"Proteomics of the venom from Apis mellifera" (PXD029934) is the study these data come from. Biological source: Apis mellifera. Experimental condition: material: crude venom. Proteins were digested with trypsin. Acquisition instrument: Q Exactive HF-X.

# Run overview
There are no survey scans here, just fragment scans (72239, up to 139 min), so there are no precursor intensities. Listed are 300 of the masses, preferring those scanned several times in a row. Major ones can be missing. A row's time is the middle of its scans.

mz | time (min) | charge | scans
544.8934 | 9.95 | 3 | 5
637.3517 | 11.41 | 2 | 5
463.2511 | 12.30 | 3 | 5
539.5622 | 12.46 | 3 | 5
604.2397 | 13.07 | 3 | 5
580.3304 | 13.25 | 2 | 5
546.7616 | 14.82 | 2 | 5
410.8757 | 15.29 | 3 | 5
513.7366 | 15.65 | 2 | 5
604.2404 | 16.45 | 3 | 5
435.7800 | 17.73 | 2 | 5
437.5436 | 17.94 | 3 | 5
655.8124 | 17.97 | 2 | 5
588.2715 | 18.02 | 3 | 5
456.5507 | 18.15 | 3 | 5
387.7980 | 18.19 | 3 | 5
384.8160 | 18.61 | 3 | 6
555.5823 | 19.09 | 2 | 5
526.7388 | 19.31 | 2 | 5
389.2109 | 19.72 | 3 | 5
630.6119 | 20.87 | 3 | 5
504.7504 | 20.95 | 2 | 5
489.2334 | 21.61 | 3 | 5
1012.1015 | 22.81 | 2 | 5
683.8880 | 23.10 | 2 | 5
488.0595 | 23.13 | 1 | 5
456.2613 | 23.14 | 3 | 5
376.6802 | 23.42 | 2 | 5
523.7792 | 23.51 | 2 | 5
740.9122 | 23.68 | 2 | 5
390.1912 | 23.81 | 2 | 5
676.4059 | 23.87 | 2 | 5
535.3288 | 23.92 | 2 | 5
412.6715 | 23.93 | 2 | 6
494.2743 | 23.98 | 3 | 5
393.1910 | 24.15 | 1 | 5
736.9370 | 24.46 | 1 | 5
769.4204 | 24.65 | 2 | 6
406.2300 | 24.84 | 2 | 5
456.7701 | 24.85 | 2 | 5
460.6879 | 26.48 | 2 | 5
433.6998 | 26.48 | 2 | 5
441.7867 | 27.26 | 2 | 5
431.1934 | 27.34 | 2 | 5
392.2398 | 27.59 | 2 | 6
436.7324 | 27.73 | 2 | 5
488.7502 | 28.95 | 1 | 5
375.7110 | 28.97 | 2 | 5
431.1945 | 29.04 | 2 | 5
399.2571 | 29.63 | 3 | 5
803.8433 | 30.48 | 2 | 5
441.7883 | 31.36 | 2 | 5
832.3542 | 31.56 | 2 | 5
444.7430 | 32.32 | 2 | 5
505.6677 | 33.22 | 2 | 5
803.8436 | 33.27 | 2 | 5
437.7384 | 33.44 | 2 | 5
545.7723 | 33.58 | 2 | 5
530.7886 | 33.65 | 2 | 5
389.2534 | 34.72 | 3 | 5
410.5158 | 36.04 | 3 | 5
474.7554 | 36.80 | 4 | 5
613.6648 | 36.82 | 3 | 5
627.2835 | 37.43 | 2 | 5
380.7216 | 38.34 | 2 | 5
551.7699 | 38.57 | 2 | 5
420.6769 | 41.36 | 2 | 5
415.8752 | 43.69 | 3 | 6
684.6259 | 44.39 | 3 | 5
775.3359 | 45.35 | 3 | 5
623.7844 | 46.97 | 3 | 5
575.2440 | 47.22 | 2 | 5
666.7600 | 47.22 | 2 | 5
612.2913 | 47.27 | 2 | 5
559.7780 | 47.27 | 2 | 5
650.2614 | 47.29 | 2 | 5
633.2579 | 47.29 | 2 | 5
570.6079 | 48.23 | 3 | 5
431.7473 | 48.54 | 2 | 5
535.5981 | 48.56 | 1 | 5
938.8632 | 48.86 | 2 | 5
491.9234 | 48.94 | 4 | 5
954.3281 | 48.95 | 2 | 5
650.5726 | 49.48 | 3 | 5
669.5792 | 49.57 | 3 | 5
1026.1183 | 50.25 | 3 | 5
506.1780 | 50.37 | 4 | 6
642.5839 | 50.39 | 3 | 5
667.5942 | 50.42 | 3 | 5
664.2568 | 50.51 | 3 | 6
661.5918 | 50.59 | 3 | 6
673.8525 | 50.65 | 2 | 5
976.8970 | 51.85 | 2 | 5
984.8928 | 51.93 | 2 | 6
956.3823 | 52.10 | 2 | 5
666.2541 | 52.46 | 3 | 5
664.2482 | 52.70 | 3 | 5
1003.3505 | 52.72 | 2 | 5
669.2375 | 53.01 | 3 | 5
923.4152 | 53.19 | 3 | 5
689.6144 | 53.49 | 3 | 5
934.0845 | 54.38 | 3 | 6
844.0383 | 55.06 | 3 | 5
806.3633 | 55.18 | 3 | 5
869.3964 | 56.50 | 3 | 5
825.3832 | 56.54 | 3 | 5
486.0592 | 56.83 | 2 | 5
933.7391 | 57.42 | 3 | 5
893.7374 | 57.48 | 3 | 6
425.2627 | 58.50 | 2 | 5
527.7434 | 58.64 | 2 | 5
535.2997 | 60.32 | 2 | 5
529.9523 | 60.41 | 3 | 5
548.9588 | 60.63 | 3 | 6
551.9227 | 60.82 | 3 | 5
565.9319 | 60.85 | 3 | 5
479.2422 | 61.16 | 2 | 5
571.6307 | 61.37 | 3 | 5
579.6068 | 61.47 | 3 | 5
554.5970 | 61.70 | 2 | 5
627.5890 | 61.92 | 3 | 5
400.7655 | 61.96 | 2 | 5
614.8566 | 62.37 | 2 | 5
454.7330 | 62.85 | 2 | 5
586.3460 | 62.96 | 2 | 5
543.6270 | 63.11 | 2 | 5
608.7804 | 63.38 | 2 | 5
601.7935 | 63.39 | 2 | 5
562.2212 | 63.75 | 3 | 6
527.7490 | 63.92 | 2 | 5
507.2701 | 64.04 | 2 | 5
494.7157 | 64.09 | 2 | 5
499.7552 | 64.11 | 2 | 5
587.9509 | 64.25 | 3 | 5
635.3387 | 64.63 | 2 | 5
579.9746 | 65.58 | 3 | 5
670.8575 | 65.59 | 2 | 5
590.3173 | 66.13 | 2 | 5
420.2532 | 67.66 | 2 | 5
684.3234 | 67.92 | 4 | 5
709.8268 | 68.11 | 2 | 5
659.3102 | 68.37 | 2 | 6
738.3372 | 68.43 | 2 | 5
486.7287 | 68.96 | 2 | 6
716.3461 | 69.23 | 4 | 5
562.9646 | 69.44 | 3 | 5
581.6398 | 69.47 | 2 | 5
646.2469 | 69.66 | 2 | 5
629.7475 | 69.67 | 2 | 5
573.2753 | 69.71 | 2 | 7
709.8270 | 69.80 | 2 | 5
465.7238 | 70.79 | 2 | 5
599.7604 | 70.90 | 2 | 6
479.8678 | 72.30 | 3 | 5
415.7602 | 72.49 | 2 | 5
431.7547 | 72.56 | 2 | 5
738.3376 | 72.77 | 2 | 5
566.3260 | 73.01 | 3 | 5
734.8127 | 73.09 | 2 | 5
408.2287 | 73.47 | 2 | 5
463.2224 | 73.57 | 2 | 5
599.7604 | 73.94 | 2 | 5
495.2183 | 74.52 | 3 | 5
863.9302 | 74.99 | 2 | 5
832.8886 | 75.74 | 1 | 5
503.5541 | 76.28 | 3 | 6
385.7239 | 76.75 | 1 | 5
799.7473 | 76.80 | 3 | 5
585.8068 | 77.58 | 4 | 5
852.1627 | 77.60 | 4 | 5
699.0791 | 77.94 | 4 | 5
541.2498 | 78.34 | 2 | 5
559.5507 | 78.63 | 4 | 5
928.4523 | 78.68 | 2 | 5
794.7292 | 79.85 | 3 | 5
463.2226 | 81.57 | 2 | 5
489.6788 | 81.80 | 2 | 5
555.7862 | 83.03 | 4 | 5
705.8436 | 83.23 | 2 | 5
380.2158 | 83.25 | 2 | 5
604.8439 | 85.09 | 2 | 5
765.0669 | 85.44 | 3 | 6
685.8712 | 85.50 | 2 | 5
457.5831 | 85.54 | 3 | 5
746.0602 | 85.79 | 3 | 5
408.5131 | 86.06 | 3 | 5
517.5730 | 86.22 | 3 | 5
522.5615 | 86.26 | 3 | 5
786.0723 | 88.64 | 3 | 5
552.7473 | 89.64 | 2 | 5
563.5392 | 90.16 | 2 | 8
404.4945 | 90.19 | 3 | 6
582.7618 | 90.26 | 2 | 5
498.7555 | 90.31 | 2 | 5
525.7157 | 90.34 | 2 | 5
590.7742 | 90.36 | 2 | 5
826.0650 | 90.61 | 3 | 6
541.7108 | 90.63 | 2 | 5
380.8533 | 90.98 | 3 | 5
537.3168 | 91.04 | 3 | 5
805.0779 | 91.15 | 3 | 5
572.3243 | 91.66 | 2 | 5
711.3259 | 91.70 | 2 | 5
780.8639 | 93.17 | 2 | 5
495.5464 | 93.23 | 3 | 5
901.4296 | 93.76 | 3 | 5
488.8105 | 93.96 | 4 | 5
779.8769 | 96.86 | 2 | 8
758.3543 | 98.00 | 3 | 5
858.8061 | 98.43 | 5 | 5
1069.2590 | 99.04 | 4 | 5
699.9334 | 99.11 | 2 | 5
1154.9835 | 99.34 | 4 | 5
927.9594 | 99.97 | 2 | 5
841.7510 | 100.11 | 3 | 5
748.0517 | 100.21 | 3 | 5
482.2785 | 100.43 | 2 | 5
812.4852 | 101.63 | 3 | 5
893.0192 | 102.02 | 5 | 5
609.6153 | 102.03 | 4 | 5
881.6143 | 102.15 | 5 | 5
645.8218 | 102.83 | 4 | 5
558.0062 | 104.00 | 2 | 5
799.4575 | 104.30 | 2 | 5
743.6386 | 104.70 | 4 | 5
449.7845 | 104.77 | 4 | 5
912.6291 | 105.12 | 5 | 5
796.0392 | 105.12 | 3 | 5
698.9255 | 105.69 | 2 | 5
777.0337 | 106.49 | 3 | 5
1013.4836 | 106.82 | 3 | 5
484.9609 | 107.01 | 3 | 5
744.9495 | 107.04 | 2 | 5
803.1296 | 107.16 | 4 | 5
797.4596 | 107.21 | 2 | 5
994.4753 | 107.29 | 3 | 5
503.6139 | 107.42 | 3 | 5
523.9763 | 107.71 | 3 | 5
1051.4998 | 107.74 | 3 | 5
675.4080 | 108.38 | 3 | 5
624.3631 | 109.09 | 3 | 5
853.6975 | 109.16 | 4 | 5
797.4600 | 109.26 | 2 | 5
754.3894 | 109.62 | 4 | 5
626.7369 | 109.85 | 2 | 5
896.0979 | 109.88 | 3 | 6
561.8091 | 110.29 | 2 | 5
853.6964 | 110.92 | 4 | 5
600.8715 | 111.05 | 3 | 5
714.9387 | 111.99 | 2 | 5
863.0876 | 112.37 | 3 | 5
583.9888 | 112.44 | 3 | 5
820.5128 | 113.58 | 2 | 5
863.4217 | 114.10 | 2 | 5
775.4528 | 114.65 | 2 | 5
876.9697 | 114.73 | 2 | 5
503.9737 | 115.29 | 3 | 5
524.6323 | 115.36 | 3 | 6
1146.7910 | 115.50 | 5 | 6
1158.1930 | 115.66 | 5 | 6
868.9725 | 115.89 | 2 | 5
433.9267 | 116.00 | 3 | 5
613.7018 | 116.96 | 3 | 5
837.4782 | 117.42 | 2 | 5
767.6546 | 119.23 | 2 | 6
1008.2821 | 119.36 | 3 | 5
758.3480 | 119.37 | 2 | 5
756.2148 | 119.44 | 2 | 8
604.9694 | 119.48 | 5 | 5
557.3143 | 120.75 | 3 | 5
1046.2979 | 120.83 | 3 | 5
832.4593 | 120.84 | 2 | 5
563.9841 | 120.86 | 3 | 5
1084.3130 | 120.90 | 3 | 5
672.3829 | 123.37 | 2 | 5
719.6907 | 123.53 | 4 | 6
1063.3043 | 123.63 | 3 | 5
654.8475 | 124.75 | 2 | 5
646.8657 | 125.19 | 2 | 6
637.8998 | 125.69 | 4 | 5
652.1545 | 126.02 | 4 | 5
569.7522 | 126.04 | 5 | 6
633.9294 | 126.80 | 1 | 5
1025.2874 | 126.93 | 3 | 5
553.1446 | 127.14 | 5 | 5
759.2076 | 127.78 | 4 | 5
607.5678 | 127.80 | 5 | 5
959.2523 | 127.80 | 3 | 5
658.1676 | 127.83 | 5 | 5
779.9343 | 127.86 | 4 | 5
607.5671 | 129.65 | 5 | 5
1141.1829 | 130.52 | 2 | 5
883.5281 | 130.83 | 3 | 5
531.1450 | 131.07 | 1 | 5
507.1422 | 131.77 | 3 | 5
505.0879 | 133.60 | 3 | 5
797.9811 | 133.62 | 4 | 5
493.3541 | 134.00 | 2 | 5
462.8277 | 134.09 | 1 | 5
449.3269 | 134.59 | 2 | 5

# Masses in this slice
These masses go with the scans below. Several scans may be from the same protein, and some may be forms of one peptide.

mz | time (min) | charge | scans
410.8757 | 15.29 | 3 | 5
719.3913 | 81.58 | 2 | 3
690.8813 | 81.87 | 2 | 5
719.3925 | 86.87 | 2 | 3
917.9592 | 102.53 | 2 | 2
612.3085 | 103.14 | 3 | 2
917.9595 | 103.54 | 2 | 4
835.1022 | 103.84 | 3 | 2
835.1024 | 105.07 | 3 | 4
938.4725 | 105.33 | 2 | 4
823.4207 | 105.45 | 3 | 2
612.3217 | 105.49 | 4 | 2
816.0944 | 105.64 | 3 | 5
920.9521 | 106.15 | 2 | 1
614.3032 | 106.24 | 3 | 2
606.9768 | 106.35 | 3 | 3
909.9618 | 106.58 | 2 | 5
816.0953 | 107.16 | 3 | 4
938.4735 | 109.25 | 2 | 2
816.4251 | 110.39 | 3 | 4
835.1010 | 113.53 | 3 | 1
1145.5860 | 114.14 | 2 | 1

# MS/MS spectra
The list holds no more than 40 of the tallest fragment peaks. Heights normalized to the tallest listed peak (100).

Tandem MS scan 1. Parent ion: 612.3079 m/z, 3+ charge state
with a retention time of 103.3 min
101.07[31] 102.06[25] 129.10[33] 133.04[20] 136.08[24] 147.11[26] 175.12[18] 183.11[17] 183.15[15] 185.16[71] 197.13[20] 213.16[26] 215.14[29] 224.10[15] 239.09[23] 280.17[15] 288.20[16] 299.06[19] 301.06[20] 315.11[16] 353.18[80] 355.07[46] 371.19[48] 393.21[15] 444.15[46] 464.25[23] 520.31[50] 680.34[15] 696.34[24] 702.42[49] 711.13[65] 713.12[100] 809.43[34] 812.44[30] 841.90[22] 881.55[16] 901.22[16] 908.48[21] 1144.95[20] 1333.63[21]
Explained peaks: none made
Interpretation: no confident match

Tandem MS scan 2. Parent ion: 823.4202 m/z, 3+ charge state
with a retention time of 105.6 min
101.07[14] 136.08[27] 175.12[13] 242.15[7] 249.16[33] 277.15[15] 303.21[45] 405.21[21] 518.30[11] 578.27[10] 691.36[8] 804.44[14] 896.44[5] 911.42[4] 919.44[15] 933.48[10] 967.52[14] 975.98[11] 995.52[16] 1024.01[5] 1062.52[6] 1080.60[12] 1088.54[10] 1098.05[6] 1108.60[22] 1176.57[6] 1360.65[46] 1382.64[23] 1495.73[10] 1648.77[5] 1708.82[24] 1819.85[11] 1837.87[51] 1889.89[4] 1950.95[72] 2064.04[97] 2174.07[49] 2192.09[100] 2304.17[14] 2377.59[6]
Explained peaks:
175.12	y1
303.21	y2
578.27	y4
691.36	y5
804.44	y6
933.48	y7
1062.52	y8
1176.57	y9
1360.65	y11
1837.87	y15
919.44	y15^2
1950.95	y16
975.98	y16^2
2064.04	y17
2192.09	y18
277.15	b2
405.21	b3
518.30	b4
896.44	b7
995.52	b8
1108.60	b9
1819.85	y15-H2O
1024.01	y17-NH3^2
2174.07	y18-H2O
249.16	a2
967.52	a8
1080.60	a9
242.15	LQ internal
101.07	imm Q
136.08	imm Y
Interpretation: YLQLIENVIPSNEELIC(+57.02)DKR plus a sodium ion in place of a proton (+21.982 Da), site not determined (90%)

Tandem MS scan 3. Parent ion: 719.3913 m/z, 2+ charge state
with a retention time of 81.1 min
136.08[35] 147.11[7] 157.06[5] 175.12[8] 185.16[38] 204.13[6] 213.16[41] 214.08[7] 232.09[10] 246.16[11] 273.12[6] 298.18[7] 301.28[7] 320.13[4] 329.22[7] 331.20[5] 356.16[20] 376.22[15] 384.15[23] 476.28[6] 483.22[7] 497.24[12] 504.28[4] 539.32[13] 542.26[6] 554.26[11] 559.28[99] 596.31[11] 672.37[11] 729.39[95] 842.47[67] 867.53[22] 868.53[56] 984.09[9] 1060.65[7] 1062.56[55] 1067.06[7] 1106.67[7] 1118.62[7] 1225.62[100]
Explained peaks: none made
Interpretation: unassigned

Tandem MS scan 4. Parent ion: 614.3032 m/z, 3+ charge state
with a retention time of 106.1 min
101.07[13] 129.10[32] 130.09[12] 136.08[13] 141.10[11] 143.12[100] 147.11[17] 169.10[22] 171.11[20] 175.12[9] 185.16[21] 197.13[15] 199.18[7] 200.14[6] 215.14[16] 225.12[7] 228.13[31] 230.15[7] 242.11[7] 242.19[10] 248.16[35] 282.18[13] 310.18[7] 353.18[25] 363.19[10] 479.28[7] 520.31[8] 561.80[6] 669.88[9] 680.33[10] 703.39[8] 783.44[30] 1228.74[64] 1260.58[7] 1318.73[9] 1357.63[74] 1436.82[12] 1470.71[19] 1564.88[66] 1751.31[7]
Explained peaks:
147.11	y1
310.18	y2
520.31	y4
1260.58	y10
1357.63	y11
1470.71	y12
129.10	y1-H2O
130.09	y1-NH3
225.12	b2-H2O
353.18	b3-H2O
215.14	a2
101.07	imm Q
136.08	imm Y
Interpretation: ELQLPGC(+57.02)EVLC(+57.02)PLYK plus a sodium ion in place of a proton (+21.982 Da), site not determined (90%)

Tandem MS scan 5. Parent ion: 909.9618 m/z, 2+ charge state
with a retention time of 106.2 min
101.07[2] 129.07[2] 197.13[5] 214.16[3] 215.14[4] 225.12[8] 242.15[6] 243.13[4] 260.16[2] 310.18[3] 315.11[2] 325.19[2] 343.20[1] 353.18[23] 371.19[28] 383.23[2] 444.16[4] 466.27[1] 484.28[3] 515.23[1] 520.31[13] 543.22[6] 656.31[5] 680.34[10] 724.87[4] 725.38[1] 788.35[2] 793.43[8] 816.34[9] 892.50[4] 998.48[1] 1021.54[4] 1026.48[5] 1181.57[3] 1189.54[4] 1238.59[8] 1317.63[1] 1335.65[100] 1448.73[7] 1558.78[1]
Compared with scan 4, the neutral mass is about 21.98 Da lighter. The peaks in common include that scan's y2 and y4. Moved by the same mass: scan 4's y10 to 1238.59, y11 to 1335.65, y12 to 1448.73.
Explained peaks:
310.18	y2
520.31	y4
680.34	y5
793.43	y6
892.50	y7
1021.54	y8
1181.57	y9
1238.59	y10
1335.65	y11
1448.73	y12
724.87	y12^2
243.13	b2
371.19	b3
484.28	b4
1317.63	y11-H2O
1558.78	y13-H2O
225.12	b2-H2O
353.18	b3-H2O
466.27	b4-H2O
215.14	a2
343.20	a3
214.16	LQ-CO internal
242.15	LQ internal
315.11	PGC(+57.02) internal
444.16	PGC(+57.02)E internal
543.22	PGC(+57.02)EV internal
656.31	PGC(+57.02)EVL internal
Interpretation: ELQLPGC(+57.02)EVLC(+57.02)PLYK (99%)

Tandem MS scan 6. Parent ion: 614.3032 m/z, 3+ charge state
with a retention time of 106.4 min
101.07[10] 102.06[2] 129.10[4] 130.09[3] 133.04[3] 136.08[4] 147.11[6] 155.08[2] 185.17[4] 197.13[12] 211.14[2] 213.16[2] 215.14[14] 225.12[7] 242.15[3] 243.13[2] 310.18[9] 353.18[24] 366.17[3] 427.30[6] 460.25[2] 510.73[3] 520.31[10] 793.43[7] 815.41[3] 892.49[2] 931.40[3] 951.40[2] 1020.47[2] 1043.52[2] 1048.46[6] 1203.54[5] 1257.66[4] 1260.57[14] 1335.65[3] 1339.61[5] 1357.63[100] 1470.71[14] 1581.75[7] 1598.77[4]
The same precursor as scan 4 and at about the same time. Recurring here: scan 4's y1, y2, y4, y10, y11 and y12.
Explained peaks:
147.11	y1
310.18	y2
520.31	y4
793.43	y6
892.49	y7
1043.52	y8
1203.54	y9
1260.57	y10
1357.63	y11
1470.71	y12
1598.77	y13
243.13	b2
1048.46	b9
129.10	y1-H2O
130.09	y1-NH3
1339.61	y11-H2O
1581.75	y13-NH3
225.12	b2-H2O
353.18	b3-H2O
931.40	b8-H2O
102.06	a1
215.14	a2
155.08	PG internal
185.17	VL-CO internal
211.14	LP internal
213.16	VL internal
242.15	LQ internal
101.07	imm Q
133.04	imm C(cam)
136.08	imm Y
Interpretation: ELQLPGC(+57.02)EVLC(+57.02)PLYK plus a sodium ion in place of a proton (+21.982 Da), site not determined (90%)

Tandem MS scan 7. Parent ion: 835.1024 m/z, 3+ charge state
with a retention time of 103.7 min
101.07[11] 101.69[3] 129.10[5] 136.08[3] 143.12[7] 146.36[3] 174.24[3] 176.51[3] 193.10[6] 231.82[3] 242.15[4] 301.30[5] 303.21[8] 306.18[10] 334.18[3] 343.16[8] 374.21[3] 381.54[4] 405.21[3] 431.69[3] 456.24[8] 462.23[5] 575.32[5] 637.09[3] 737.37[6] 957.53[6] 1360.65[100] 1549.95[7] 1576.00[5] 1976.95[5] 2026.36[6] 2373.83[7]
Explained peaks:
303.21	y2
1360.65	y11
737.37	y12^2
334.18	b2
462.23	b3
575.32	b4
193.10	a1
306.18	a2
242.15	LQ internal
343.16	ENV internal
456.24	IENV internal
101.07	imm Q
136.08	imm Y
Interpretation: (+57.02)-YLQLIENVIPSNEELIC(+57.02)DKR (40%)

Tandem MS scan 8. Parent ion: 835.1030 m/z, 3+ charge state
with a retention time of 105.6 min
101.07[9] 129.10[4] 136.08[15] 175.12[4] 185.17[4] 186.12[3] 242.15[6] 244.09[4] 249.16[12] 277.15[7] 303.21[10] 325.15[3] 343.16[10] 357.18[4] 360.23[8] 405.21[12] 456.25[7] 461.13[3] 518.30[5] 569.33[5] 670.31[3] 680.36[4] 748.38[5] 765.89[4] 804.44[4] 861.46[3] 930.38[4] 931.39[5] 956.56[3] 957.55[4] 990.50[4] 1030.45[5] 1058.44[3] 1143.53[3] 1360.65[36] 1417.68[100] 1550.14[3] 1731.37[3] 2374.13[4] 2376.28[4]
Explained peaks:
175.12	y1
360.23	y2
748.38	y5
861.46	y6
990.50	y7
1417.68	y11
765.89	y12^2
277.15	b2
405.21	b3
518.30	b4
249.16	a2
242.15	LQ internal
244.09	EN internal
325.15	ENV-H2O internal
343.16	ENV internal
357.18	IEN internal
456.25	IENV internal
670.31	PSNEEL internal
101.07	imm Q
136.08	imm Y
Interpretation: YLQLIENVIPSNEELIC(+57.02)DK(+57.02)R (45%); else YLQLIENVIPSNEELIC(+57.02)D(+57.02)KR (25%)
The peaks do not settle the modification site.

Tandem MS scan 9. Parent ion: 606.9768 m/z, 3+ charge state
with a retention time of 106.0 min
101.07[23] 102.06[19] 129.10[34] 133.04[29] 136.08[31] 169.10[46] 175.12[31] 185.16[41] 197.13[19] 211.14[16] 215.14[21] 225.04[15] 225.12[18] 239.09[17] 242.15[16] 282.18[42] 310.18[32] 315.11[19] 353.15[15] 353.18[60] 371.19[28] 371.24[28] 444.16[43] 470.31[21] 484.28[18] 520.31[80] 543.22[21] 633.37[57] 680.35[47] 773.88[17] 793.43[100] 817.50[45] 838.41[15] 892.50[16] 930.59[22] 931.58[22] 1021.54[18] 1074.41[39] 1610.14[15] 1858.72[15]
Same neutral mass as scan 5, in a different charge state and at about the same time. Shared peaks include scan 5's b3, b4, y2, y4, y5, y6, y7 and y8.
Explained peaks:
310.18	y2
520.31	y4
680.35	y5
793.43	y6
892.50	y7
1021.54	y8
371.19	b3
484.28	b4
129.10	y1-H2O
225.12	b2-H2O
353.18	b3-H2O
102.06	a1
215.14	a2
211.14	LP internal
242.15	LQ internal
315.11	PGC(+57.02) internal
444.16	PGC(+57.02)E internal
543.22	PGC(+57.02)EV internal
101.07	imm Q
133.04	imm C(cam)
136.08	imm Y
Interpretation: ELQLPGC(+57.02)EVLC(+57.02)PLYK (99%)

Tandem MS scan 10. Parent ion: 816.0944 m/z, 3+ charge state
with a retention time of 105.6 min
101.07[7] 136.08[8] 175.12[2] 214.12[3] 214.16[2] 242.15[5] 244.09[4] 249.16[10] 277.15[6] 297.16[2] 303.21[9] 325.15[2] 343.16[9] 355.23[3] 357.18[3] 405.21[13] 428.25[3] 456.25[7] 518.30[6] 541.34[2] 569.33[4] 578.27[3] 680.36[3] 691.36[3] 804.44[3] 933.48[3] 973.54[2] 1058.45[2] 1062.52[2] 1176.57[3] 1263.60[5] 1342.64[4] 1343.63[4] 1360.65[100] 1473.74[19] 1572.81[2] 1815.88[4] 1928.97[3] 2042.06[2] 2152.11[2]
Relative to scan 2, this peptide measures about 21.98 Da lighter. Recurring here: that scan's y2, y4, y5, y6, y7, y8, y9 and y11. Shifted by that mass: that scan's b8 to 973.54, y15 to 1815.88, y16 to 1928.97, y17 to 2042.06.
Explained peaks:
175.12	y1
303.21	y2
578.27	y4
691.36	y5
804.44	y6
933.48	y7
1062.52	y8
1176.57	y9
1263.60	y10
1360.65	y11
1473.74	y12
1572.81	y13
1815.88	y15
1928.97	y16
2042.06	y17
277.15	b2
405.21	b3
518.30	b4
973.54	b8
1342.64	y11-H2O
1343.63	y11-NH3
2152.11	y18-H2O
249.16	a2
214.12	NV internal
214.16	LQ-CO internal
242.15	LQ internal
244.09	EN internal
325.15	ENV-H2O internal
343.16	ENV internal
355.23	LQL internal
357.18	IEN internal
456.25	IENV internal
136.08	imm Y
Interpretation: YLQLIENVIPSNEELIC(+57.02)DKR (99%)

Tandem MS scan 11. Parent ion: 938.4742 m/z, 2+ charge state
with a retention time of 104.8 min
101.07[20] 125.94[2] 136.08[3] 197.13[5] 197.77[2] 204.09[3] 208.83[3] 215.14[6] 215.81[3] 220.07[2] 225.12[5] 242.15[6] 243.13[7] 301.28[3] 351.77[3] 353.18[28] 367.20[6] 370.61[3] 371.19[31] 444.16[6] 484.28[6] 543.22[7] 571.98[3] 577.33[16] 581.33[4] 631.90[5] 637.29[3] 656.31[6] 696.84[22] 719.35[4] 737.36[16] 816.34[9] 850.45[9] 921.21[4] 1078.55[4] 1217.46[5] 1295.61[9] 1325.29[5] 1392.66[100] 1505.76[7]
Explained peaks: none made
Interpretation: unassigned

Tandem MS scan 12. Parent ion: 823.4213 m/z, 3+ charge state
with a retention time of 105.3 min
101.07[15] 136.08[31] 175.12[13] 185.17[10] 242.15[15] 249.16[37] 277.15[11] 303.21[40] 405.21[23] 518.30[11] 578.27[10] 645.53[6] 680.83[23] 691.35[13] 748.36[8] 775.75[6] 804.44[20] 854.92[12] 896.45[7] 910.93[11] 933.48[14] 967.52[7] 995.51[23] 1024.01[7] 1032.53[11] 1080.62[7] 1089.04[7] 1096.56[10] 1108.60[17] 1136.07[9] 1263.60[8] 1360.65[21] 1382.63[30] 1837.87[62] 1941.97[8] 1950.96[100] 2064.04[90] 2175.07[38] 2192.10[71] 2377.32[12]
The same precursor as scan 2 and at about the same time. The peaks in common include scan 2's y5, y6, y7, y11, y15, y16, y17 and y18.
Explained peaks:
175.12	y1
303.21	y2
578.27	y4
691.35	y5
804.44	y6
933.48	y7
1263.60	y10
1360.65	y11
680.83	y11^2
1837.87	y15
1950.96	y16
2064.04	y17
1032.53	y17^2
2192.10	y18
1096.56	y18^2
277.15	b2
405.21	b3
518.30	b4
896.45	b7
995.51	b8
1108.60	b9
910.93	y15-NH3^2
1024.01	y17-NH3^2
2175.07	y18-NH3
249.16	a2
967.52	a8
242.15	LQ internal
101.07	imm Q
136.08	imm Y
Interpretation: YLQLIENVIPSNEELIC(+57.02)DKR and a sodium ion in place of a proton (+21.982 Da), position not fixed by the fragments (90%)

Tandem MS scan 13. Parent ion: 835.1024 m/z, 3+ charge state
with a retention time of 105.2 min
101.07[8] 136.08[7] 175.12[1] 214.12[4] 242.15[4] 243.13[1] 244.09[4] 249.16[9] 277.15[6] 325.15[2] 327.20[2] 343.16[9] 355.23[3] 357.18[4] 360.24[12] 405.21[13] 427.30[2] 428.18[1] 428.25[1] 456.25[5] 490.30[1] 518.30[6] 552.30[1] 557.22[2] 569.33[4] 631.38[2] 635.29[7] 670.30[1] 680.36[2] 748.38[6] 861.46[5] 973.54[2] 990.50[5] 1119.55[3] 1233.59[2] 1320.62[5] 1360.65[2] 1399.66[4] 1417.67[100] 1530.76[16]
Relative to scan 10, the neutral mass is about 57.02 Da heavier. Recurring here: that scan's b2, b3, b4, b8 and y1. Shifted by that mass: that scan's y2 to 360.24, y4 to 635.29, y5 to 748.38, y6 to 861.46, y7 to 990.50.
Explained peaks:
175.12	y1
360.24	y2
635.29	y4
748.38	y5
861.46	y6
990.50	y7
1119.55	y8
1233.59	y9
1320.62	y10
1417.67	y11
1530.76	y12
277.15	b2
405.21	b3
518.30	b4
631.38	b5
973.54	b8
1399.66	y11-H2O
249.16	a2
490.30	a4
214.12	NV internal
242.15	LQ internal
243.13	IE internal
244.09	EN internal
325.15	ENV-H2O internal
327.20	NVI internal
343.16	ENV internal
355.23	LQL internal
357.18	IEN internal
428.18	PSNE internal
456.25	IENV internal
557.22	PSNEE internal
670.30	PSNEEL internal
101.07	imm Q
136.08	imm Y
Interpretation: YLQLIENVIPSNEELIC(+57.02)DK(+57.02)R (90%)

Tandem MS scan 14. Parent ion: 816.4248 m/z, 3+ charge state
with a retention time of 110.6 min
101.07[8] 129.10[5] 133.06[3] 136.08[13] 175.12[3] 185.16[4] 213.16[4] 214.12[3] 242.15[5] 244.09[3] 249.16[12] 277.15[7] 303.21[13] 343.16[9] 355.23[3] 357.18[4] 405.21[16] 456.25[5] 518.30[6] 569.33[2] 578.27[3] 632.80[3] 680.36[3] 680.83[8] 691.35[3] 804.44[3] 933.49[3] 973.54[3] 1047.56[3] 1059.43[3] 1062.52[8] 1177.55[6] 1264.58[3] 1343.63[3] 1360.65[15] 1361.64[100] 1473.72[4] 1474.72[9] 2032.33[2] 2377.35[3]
Compared with scan 10, the neutral mass is about 0.99 Da heavier. Shared peaks include scan 10's b8, y1, y2, y4, y5, y6, y7 and y8. Moved by the same mass: that scan's y9 to 1177.55, y10 to 1264.58, y11 to 1361.64, y12 to 1474.72.
Explained peaks:
175.12	y1
303.21	y2
578.27	y4
691.35	y5
804.44	y6
933.49	y7
1062.52	y8
1177.55	y9
1264.58	y10
632.80	y10^2
1361.64	y11
1474.72	y12
277.15	b2
405.21	b3
518.30	b4
973.54	b8
1343.63	y11-H2O
249.16	a2
185.16	VI-CO internal
213.16	VI internal
214.12	NV internal
242.15	LQ internal
244.09	EN internal
343.16	ENV internal
355.23	LQL internal
357.18	IEN internal
456.25	IENV internal
101.07	imm Q
136.08	imm Y
Interpretation: YLQLIENVIPSN(+0.98)EELIC(+57.02)DKR (99%)

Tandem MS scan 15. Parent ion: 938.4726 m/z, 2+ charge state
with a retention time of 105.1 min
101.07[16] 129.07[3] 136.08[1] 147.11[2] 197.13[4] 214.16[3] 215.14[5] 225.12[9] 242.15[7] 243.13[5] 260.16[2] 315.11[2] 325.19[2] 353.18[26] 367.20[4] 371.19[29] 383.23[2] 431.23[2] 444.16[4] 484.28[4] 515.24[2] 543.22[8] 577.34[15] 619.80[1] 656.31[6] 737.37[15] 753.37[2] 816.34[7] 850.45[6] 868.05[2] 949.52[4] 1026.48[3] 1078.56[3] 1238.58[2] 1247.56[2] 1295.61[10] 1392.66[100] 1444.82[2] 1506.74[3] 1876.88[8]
Explained peaks: none made
Interpretation: unknown

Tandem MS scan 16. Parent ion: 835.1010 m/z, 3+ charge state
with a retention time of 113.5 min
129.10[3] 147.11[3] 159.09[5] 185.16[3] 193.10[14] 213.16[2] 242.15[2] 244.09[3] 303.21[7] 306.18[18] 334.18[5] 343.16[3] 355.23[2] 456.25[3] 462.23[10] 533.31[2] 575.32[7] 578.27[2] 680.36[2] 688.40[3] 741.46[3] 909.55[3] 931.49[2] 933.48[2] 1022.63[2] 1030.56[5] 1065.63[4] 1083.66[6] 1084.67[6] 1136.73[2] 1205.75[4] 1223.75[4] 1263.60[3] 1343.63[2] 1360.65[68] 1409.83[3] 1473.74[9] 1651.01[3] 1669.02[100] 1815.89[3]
Compared with scan 10, the neutral mass is about 57.02 Da heavier. Recurring here: scan 10's y2, y4, y7, y10, y11, y12 and y15. Moved by the same mass: scan 10's b2 to 334.18, b3 to 462.23, b4 to 575.32, b8 to 1030.56.
Explained peaks:
303.21	y2
578.27	y4
933.48	y7
1263.60	y10
1360.65	y11
1473.74	y12
1815.89	y15
334.18	b2
462.23	b3
575.32	b4
688.40	b5
931.49	b7
1030.56	b8
1343.63	y11-NH3
193.10	a1
306.18	a2
185.16	VI-CO internal
213.16	VI internal
242.15	LQ internal
244.09	EN internal
343.16	ENV internal
355.23	LQL internal
456.25	IENV internal
Interpretation: (+57.02)-YLQLIENVIPSNEELIC(+57.02)DKR (70%)

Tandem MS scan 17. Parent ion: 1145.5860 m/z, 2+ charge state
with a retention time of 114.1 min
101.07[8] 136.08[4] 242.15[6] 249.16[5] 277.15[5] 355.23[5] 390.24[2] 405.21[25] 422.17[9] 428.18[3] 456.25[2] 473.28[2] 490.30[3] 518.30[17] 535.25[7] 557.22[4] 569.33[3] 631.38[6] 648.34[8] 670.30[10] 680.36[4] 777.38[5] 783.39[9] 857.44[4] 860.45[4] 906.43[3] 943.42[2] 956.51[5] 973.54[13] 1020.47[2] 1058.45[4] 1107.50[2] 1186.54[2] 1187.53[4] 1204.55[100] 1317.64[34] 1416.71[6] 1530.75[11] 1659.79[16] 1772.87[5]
Compared with scan 10, this peptide measures about 156.10 Da lighter. Recurring here: that scan's b2, b3, b4 and b8. Moved by the same mass: scan 10's y4 to 422.17 (y3 here), y5 to 535.25 (y4 here), y6 to 648.34 (y5 here), y7 to 777.38 (y6 here), y8 to 906.43 (y7 here).
Explained peaks:
422.17	y3
535.25	y4
648.34	y5
777.38	y6
906.43	y7
1020.47	y8
1107.50	y9
1204.55	y10
1317.64	y11
1416.71	y12
1530.75	y13
1659.79	y14
1772.87	y15
277.15	b2
405.21	b3
518.30	b4
631.38	b5
973.54	b8
1186.54	y10-H2O
1187.53	y10-NH3
857.44	b7-NH3
956.51	b8-NH3
249.16	a2
490.30	a4
242.15	LQ internal
355.23	LQL internal
428.18	PSNE internal
456.25	IENV internal
557.22	PSNEE internal
670.30	PSNEEL internal
101.07	imm Q
136.08	imm Y
Interpretation: YLQLIENVIPSNEELIC(+57.02)DK (99%)

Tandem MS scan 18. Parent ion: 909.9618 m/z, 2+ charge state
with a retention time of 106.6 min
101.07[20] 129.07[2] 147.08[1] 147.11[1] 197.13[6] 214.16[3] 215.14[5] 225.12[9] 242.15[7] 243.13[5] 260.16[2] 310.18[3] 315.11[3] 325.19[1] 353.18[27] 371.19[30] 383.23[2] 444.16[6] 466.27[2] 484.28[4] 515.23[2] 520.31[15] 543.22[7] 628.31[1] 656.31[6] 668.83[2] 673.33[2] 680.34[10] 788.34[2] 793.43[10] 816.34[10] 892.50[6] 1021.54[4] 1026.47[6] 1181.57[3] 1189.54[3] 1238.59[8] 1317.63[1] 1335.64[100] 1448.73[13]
Same precursor as scan 5 and at about the same time. Recurring here: scan 5's y5, y6, y7, y8, y9, y10, y11 and y12.
Explained peaks:
147.11	y1
310.18	y2
520.31	y4
680.34	y5
793.43	y6
892.50	y7
1021.54	y8
1181.57	y9
1238.59	y10
1335.64	y11
1448.73	y12
243.13	b2
371.19	b3
484.28	b4
1317.63	y11-H2O
225.12	b2-H2O
353.18	b3-H2O
466.27	b4-H2O
215.14	a2
214.16	LQ-CO internal
242.15	LQ internal
315.11	PGC(+57.02) internal
444.16	PGC(+57.02)E internal
543.22	PGC(+57.02)EV internal
656.31	PGC(+57.02)EVL internal
101.07	imm Q
Interpretation: ELQLPGC(+57.02)EVLC(+57.02)PLYK (99%)

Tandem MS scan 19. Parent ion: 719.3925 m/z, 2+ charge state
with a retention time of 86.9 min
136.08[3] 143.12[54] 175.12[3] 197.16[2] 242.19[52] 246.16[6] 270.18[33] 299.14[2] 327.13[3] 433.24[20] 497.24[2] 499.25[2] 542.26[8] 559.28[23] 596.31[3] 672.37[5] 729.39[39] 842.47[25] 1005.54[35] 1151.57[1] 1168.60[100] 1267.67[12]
Explained peaks:
175.12	y1
246.16	y2
559.28	y5
672.37	y6
729.39	y7
842.47	y8
1005.54	y9
1168.60	y10
1267.67	y11
270.18	b2
433.24	b3
596.31	b4
542.26	y5-NH3
1151.57	y10-NH3
143.12	a1
242.19	a2
299.14	YY-CO internal
327.13	YY internal
497.24	YYLG internal
136.08	imm Y
Interpretation: (+57.02)-IVYYLGIPSEAR (80%)

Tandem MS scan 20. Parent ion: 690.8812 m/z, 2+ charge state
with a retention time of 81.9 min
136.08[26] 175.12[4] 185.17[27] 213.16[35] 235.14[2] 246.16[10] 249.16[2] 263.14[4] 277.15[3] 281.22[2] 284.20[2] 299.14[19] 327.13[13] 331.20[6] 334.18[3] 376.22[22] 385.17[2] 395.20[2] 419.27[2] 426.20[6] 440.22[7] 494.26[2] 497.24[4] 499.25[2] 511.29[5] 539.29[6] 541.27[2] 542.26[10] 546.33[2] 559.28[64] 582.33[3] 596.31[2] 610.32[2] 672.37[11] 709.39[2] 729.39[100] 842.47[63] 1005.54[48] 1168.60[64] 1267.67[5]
Explained peaks:
175.12	y1
246.16	y2
559.28	y5
672.37	y6
729.39	y7
842.47	y8
1005.54	y9
1168.60	y10
1267.67	y11
213.16	b2
376.22	b3
539.29	b4
709.39	b6
541.27	y5-H2O
542.26	y5-NH3
494.26	y9-H2O^2
185.17	a2
511.29	a4
235.14	VY-CO internal
249.16	YL-CO internal
263.14	VY internal
277.15	YL internal
284.20	LGI internal
299.14	YY-CO internal
327.13	YY internal
334.18	YLG internal
385.17	PSEA internal
426.20	VYY internal
440.22	YYL internal
497.24	YYLG internal
136.08	imm Y
Interpretation: IVYYLGIPSEAR (99%)

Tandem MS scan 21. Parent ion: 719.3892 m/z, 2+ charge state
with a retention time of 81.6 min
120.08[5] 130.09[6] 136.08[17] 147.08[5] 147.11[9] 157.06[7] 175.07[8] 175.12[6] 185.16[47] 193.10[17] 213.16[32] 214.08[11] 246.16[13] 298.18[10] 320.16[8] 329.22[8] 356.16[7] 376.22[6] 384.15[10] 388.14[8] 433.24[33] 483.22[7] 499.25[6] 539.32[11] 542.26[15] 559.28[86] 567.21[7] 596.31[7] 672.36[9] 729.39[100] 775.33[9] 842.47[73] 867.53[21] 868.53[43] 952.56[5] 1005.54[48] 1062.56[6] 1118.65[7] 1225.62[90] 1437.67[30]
Explained peaks: none made
Interpretation: no confident match

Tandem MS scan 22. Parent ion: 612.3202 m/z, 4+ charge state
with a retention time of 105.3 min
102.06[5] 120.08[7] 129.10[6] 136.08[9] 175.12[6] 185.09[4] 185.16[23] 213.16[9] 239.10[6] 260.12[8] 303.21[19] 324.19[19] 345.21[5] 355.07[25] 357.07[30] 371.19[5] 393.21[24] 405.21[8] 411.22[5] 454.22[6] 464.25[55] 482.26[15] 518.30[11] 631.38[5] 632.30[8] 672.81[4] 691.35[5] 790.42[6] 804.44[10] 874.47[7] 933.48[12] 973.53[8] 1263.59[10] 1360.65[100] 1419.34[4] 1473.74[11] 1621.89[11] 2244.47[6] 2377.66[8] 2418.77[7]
Same neutral mass as scan 10, in a different charge state and at about the same time. Recurring here: scan 10's y1, y2, y5, y6, y7, y10, y11 and y12.
Explained peaks:
175.12	y1
303.21	y2
691.35	y5
804.44	y6
933.48	y7
1263.59	y10
632.30	y10^2
1360.65	y11
454.22	y11^3
1473.74	y12
405.21	b3
518.30	b4
631.38	b5
874.47	b7
973.53	b8
185.09	PS internal
185.16	VI-CO internal
213.16	VI internal
102.06	imm E
136.08	imm Y
Interpretation: YLQLIENVIPSNEELIC(+57.02)DKR (99%)

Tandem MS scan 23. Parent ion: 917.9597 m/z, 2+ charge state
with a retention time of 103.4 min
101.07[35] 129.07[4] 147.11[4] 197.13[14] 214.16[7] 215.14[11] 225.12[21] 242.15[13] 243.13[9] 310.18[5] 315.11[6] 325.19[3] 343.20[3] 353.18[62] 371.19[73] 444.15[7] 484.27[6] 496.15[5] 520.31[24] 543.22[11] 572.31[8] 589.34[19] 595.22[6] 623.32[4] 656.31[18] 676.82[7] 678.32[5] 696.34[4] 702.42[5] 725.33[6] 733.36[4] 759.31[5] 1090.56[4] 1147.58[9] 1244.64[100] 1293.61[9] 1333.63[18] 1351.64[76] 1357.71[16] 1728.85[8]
Explained peaks:
147.11	y1
310.18	y2
520.31	y4
1351.64	y11
243.13	b2
371.19	b3
484.27	b4
1333.63	y11-H2O
225.12	b2-H2O
353.18	b3-H2O
215.14	a2
343.20	a3
214.16	LQ-CO internal
242.15	LQ internal
101.07	imm Q
Interpretation: ELQLP(+15.99)GC(+57.02)EVLC(+57.02)PLYK (35%)

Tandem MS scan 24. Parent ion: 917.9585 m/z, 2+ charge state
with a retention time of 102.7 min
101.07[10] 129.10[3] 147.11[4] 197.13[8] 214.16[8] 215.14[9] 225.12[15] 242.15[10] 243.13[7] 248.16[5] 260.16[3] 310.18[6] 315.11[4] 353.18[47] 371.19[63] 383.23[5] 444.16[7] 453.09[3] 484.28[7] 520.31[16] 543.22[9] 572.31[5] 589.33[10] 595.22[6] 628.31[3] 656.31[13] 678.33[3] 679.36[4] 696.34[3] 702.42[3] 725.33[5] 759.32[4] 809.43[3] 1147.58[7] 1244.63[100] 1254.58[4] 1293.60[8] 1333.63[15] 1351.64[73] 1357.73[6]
Relative to scan 5, this peptide measures about 15.99 Da heavier. Recurring here: that scan's b2, b3, b4 and y2. Moved by the same mass: scan 5's y5 to 696.34, y6 to 809.43, y10 to 1254.58, y11 to 1351.64.
Explained peaks:
147.11	y1
310.18	y2
696.34	y5
809.43	y6
1254.58	y10
1351.64	y11
243.13	b2
371.19	b3
484.28	b4
129.10	y1-H2O
1333.63	y11-H2O
225.12	b2-H2O
353.18	b3-H2O
215.14	a2
214.16	LQ-CO internal
242.15	LQ internal
315.11	PGC(+57.02) internal
444.16	PGC(+57.02)E internal
543.22	PGC(+57.02)EV internal
656.31	PGC(+57.02)EVL internal
Interpretation: ELQLPGC(+57.02)EVLC(+57.02)P(+15.99)LYK (65%)

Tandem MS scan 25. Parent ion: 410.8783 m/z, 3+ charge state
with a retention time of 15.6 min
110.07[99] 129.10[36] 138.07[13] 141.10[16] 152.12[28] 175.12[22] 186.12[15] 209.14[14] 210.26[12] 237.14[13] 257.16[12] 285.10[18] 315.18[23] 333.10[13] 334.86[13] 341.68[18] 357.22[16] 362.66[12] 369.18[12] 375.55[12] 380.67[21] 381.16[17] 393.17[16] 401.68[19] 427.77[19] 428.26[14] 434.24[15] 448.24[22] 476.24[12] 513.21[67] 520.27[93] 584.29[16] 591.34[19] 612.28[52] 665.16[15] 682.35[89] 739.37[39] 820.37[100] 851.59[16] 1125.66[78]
Explained peaks:
520.27	y5
285.10	b2
513.21	b4
612.28	b5
129.10	y1-H2O
257.16	y2-H2O
584.29	a5
110.07	imm H
Interpretation: HM(+15.99)LDVVSGTQK (35%)

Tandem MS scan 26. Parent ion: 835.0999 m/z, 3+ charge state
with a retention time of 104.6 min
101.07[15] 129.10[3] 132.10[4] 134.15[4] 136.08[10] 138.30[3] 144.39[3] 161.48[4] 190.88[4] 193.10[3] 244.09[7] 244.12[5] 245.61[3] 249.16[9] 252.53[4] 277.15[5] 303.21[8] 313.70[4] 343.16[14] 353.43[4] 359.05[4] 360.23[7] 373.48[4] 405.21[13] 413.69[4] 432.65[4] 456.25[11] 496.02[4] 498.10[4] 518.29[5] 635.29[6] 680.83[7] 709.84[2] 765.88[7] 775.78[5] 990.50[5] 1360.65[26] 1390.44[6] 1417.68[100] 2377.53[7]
Explained peaks:
360.23	y2
635.29	y4
990.50	y7
1417.68	y11
765.88	y12^2
277.15	b2
405.21	b3
518.29	b4
249.16	a2
244.09	EN internal
343.16	ENV internal
456.25	IENV internal
101.07	imm Q
136.08	imm Y
Interpretation: YLQLIENVIPSNEELIC(+57.02)DK(+57.02)R (25%); else YLQLIENVIPSNEELIC(+57.02)D(+57.02)KR (15%)
The peaks do not settle the modification site.

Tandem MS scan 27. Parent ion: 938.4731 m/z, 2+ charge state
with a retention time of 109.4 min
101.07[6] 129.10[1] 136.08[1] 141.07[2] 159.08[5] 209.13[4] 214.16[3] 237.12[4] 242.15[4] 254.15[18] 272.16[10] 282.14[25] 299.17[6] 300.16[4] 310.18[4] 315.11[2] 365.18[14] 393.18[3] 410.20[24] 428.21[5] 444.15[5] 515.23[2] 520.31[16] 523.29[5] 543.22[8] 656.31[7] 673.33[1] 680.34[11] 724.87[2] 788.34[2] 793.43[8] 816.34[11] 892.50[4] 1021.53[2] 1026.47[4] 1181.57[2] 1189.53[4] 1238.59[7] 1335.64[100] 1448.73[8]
Relative to scan 5, this peptide measures about 57.02 Da heavier. Shared peaks include scan 5's y6, y7, y8, y9, y10, y11, y12 and y12^2. Moved by the same mass: that scan's b2 to 300.16, b3 to 428.21.
Explained peaks:
310.18	y2
520.31	y4
680.34	y5
793.43	y6
892.50	y7
1021.53	y8
1181.57	y9
1238.59	y10
1335.64	y11
1448.73	y12
724.87	y12^2
300.16	b2
428.21	b3
129.10	y1-H2O
282.14	b2-H2O
410.20	b3-H2O
523.29	b4-H2O
159.08	a1
272.16	a2
214.16	LQ-CO internal
242.15	LQ internal
315.11	PGC(+57.02) internal
444.15	PGC(+57.02)E internal
543.22	PGC(+57.02)EV internal
656.31	PGC(+57.02)EVL internal
101.07	imm Q
136.08	imm Y
Interpretation: E(+57.02)LQLPGC(+57.02)EVLC(+57.02)PLYK (55%); else (+57.02)-ELQLPGC(+57.02)EVLC(+57.02)PLYK (10%)
The peaks do not settle the modification site.

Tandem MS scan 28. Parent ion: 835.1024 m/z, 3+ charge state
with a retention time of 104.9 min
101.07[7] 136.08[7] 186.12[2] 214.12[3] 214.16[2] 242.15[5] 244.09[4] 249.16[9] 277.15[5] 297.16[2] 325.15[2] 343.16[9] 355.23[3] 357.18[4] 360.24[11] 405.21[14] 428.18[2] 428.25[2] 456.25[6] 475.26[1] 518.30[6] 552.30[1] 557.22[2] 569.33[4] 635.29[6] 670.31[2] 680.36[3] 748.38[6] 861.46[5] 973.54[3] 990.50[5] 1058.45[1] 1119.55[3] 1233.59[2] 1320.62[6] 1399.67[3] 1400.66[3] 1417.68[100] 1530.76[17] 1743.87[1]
The same precursor as scan 13 and at about the same time. Shared peaks include that scan's y5, y6, y7, y8, y9, y10, y11 and y12.
Explained peaks:
360.24	y2
475.26	y3
635.29	y4
748.38	y5
861.46	y6
990.50	y7
1119.55	y8
1233.59	y9
1320.62	y10
1417.68	y11
1530.76	y12
1743.87	y14
277.15	b2
405.21	b3
518.30	b4
973.54	b8
1399.67	y11-H2O
1400.66	y11-NH3
249.16	a2
186.12	NV-CO internal
214.12	NV internal
214.16	LQ-CO internal
242.15	LQ internal
244.09	EN internal
325.15	ENV-H2O internal
343.16	ENV internal
355.23	LQL internal
357.18	IEN internal
428.18	PSNE internal
456.25	IENV internal
557.22	PSNEE internal
670.31	PSNEEL internal
101.07	imm Q
136.08	imm Y
Interpretation: YLQLIENVIPSNEELIC(+57.02)DK(+57.02)R (70%)

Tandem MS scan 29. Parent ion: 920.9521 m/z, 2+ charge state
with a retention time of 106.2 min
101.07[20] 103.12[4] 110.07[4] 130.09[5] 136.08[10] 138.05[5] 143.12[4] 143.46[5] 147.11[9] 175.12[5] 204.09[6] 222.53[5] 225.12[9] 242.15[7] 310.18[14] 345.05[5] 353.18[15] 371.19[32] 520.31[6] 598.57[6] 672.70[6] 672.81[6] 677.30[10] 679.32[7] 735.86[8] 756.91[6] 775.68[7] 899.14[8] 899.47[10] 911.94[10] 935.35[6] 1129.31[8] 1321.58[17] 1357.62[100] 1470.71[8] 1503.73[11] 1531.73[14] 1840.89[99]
Explained peaks:
147.11	y1
310.18	y2
520.31	y4
1357.62	y11
679.32	y11^2
1470.71	y12
735.86	y12^2
371.19	b3
1321.58	b11
1531.73	b13
130.09	y1-NH3
225.12	b2-H2O
353.18	b3-H2O
1503.73	a13
911.94	prec-H2O^2
1840.89	prec
242.15	LQ internal
101.07	imm Q
136.08	imm Y
Interpretation: ELQLPGC(+57.02)EVLC(+57.02)PLYK + a sodium ion in place of a proton (+21.982 Da) (site open) (40%)

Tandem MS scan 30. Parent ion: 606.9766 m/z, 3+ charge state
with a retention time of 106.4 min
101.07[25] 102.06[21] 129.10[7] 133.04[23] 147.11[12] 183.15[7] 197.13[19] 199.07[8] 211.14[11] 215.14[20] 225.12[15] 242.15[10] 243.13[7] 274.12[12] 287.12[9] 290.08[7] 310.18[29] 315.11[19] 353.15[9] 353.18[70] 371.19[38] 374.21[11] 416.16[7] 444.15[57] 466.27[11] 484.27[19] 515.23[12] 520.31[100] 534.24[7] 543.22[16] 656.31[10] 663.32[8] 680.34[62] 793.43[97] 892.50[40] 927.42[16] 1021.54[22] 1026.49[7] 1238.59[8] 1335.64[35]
Same precursor as scan 9 and at about the same time. Shared peaks include that scan's b3, b4, y2, y4, y5, y6, y7 and y8.
Explained peaks:
147.11	y1
310.18	y2
520.31	y4
680.34	y5
793.43	y6
892.50	y7
1021.54	y8
1238.59	y10
1335.64	y11
243.13	b2
371.19	b3
484.27	b4
927.42	b8
1026.49	b9
129.10	y1-H2O
663.32	y5-NH3
225.12	b2-H2O
353.18	b3-H2O
466.27	b4-H2O
102.06	a1
215.14	a2
183.15	LP-CO internal
211.14	LP internal
242.15	LQ internal
274.12	LC(+57.02) internal
290.08	C(+57.02)E internal
315.11	PGC(+57.02) internal
374.21	PLY internal
444.15	PGC(+57.02)E internal
534.24	C(+57.02)PLY internal
543.22	PGC(+57.02)EV internal
656.31	PGC(+57.02)EVL internal
101.07	imm Q
133.04	imm C(cam)
Interpretation: ELQLPGC(+57.02)EVLC(+57.02)PLYK (99%)

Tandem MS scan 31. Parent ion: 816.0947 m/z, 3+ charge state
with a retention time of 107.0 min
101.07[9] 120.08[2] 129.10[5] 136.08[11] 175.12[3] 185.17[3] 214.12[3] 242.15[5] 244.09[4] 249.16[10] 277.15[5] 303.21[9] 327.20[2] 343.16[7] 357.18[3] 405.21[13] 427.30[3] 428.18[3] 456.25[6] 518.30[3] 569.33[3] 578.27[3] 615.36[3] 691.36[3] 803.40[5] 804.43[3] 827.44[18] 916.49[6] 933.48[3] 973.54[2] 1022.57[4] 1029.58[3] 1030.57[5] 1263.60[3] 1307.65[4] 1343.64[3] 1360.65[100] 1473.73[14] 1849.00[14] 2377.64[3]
Same precursor as scan 10. The peaks in common include scan 10's y1, y2, y4, y5, y7, y10, y11 and y12.
Explained peaks:
175.12	y1
303.21	y2
578.27	y4
691.36	y5
933.48	y7
1263.60	y10
1360.65	y11
1473.73	y12
277.15	b2
405.21	b3
518.30	b4
973.54	b8
1343.64	y11-NH3
249.16	a2
214.12	NV internal
242.15	LQ internal
244.09	EN internal
327.20	NVI internal
343.16	ENV internal
357.18	IEN internal
428.18	PSNE internal
456.25	IENV internal
101.07	imm Q
136.08	imm Y
Interpretation: YLQLIENVIPSNEELIC(+57.02)DKR (99%)

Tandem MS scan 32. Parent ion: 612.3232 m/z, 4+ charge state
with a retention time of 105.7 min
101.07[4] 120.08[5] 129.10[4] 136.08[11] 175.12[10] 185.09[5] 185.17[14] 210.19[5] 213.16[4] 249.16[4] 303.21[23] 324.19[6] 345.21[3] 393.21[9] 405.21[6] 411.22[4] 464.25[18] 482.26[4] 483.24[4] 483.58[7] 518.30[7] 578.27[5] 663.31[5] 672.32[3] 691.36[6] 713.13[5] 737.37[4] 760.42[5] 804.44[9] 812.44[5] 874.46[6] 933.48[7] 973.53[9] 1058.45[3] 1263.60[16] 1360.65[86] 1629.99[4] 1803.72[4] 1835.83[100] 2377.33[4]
Same neutral mass as scan 31, at another charge. Shared peaks include scan 31's b8, y1, y2, y4, y5, y7, y10 and y11.
Explained peaks:
175.12	y1
303.21	y2
578.27	y4
691.36	y5
804.44	y6
933.48	y7
1263.60	y10
1360.65	y11
737.37	y12^2
405.21	b3
518.30	b4
760.42	b6
874.46	b7
973.53	b8
672.32	y11-NH3^2
249.16	a2
185.09	PS internal
185.17	VI-CO internal
213.16	VI internal
101.07	imm Q
136.08	imm Y
Interpretation: YLQLIENVIPSNEELIC(+57.02)DKR (99%)

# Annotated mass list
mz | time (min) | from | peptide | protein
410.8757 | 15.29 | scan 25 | HM(+15.99)LDVVSGTQK (only a guess) | Venom acid phosphatase Acph-1 (Q5BLY5), if the peptide is right
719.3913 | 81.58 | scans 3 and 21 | not assigned | -
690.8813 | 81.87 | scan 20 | IVYYLGIPSEAR | Venom acid phosphatase Acph-1 (Q5BLY5)
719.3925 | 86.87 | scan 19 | (+57.02)-IVYYLGIPSEAR (uncertain) | Venom acid phosphatase Acph-1 (Q5BLY5), if the peptide is right
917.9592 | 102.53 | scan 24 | ELQLPGC(+57.02)EVLC(+57.02)P(+15.99)LYK (uncertain) | Venom acid phosphatase Acph-1 (Q5BLY5), if the peptide is right
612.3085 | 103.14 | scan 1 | not assigned | -
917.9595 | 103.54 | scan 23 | ELQLP(+15.99)GC(+57.02)EVLC(+57.02)PLYK (only a guess) | Venom acid phosphatase Acph-1 (Q5BLY5), if the peptide is right
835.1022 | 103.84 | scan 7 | (+57.02)-YLQLIENVIPSNEELIC(+57.02)DKR (only a guess) | Venom acid phosphatase Acph-1 (Q5BLY5), if the peptide is right
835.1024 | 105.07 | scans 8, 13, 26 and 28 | YLQLIENVIPSNEELIC(+57.02)DK(+57.02)R | Venom acid phosphatase Acph-1 (Q5BLY5)
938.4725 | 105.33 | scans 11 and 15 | not assigned | -
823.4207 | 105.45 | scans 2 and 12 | YLQLIENVIPSNEELIC(+57.02)DKR with a sodium ion in place of a proton (+21.982 Da) (unlocalised) | Venom acid phosphatase Acph-1 (Q5BLY5)
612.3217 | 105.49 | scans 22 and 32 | YLQLIENVIPSNEELIC(+57.02)DKR | Venom acid phosphatase Acph-1 (Q5BLY5)
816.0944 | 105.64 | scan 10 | YLQLIENVIPSNEELIC(+57.02)DKR | Venom acid phosphatase Acph-1 (Q5BLY5)
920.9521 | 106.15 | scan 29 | ELQLPGC(+57.02)EVLC(+57.02)PLYK with a sodium ion in place of a proton (+21.982 Da); the site is not settled (only a guess) | Venom acid phosphatase Acph-1 (Q5BLY5), if the peptide is right
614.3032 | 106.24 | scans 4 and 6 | ELQLPGC(+57.02)EVLC(+57.02)PLYK, carrying a sodium ion in place of a proton (+21.982 Da) at an undetermined site | Venom acid phosphatase Acph-1 (Q5BLY5)
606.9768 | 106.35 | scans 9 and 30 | ELQLPGC(+57.02)EVLC(+57.02)PLYK | Venom acid phosphatase Acph-1 (Q5BLY5)
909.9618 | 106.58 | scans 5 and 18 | ELQLPGC(+57.02)EVLC(+57.02)PLYK | Venom acid phosphatase Acph-1 (Q5BLY5)
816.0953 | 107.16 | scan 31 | YLQLIENVIPSNEELIC(+57.02)DKR | Venom acid phosphatase Acph-1 (Q5BLY5)
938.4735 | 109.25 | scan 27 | E(+57.02)LQLPGC(+57.02)EVLC(+57.02)PLYK (uncertain) | Venom acid phosphatase Acph-1 (Q5BLY5), if the peptide is right
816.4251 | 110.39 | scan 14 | YLQLIENVIPSN(+0.98)EELIC(+57.02)DKR | Venom acid phosphatase Acph-1 (Q5BLY5)
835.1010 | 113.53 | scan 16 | (+57.02)-YLQLIENVIPSNEELIC(+57.02)DKR (uncertain) | Venom acid phosphatase Acph-1 (Q5BLY5), if the peptide is right
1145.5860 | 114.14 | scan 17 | YLQLIENVIPSNEELIC(+57.02)DK | Venom acid phosphatase Acph-1 (Q5BLY5)

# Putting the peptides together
- Scans 2, 4, 5, 6, 9, 10, 12, 13, 14, 17, 18, 20, 22, 30, 31 and 32: 4 peptides of Venom acid phosphatase Acph-1 (Q5BLY5). These scans cover residues 312-358 of its 388 residues. Scans 7, 8, 16, 19, 23, 24, 25, 26, 27, 28 and 29 may belong here too.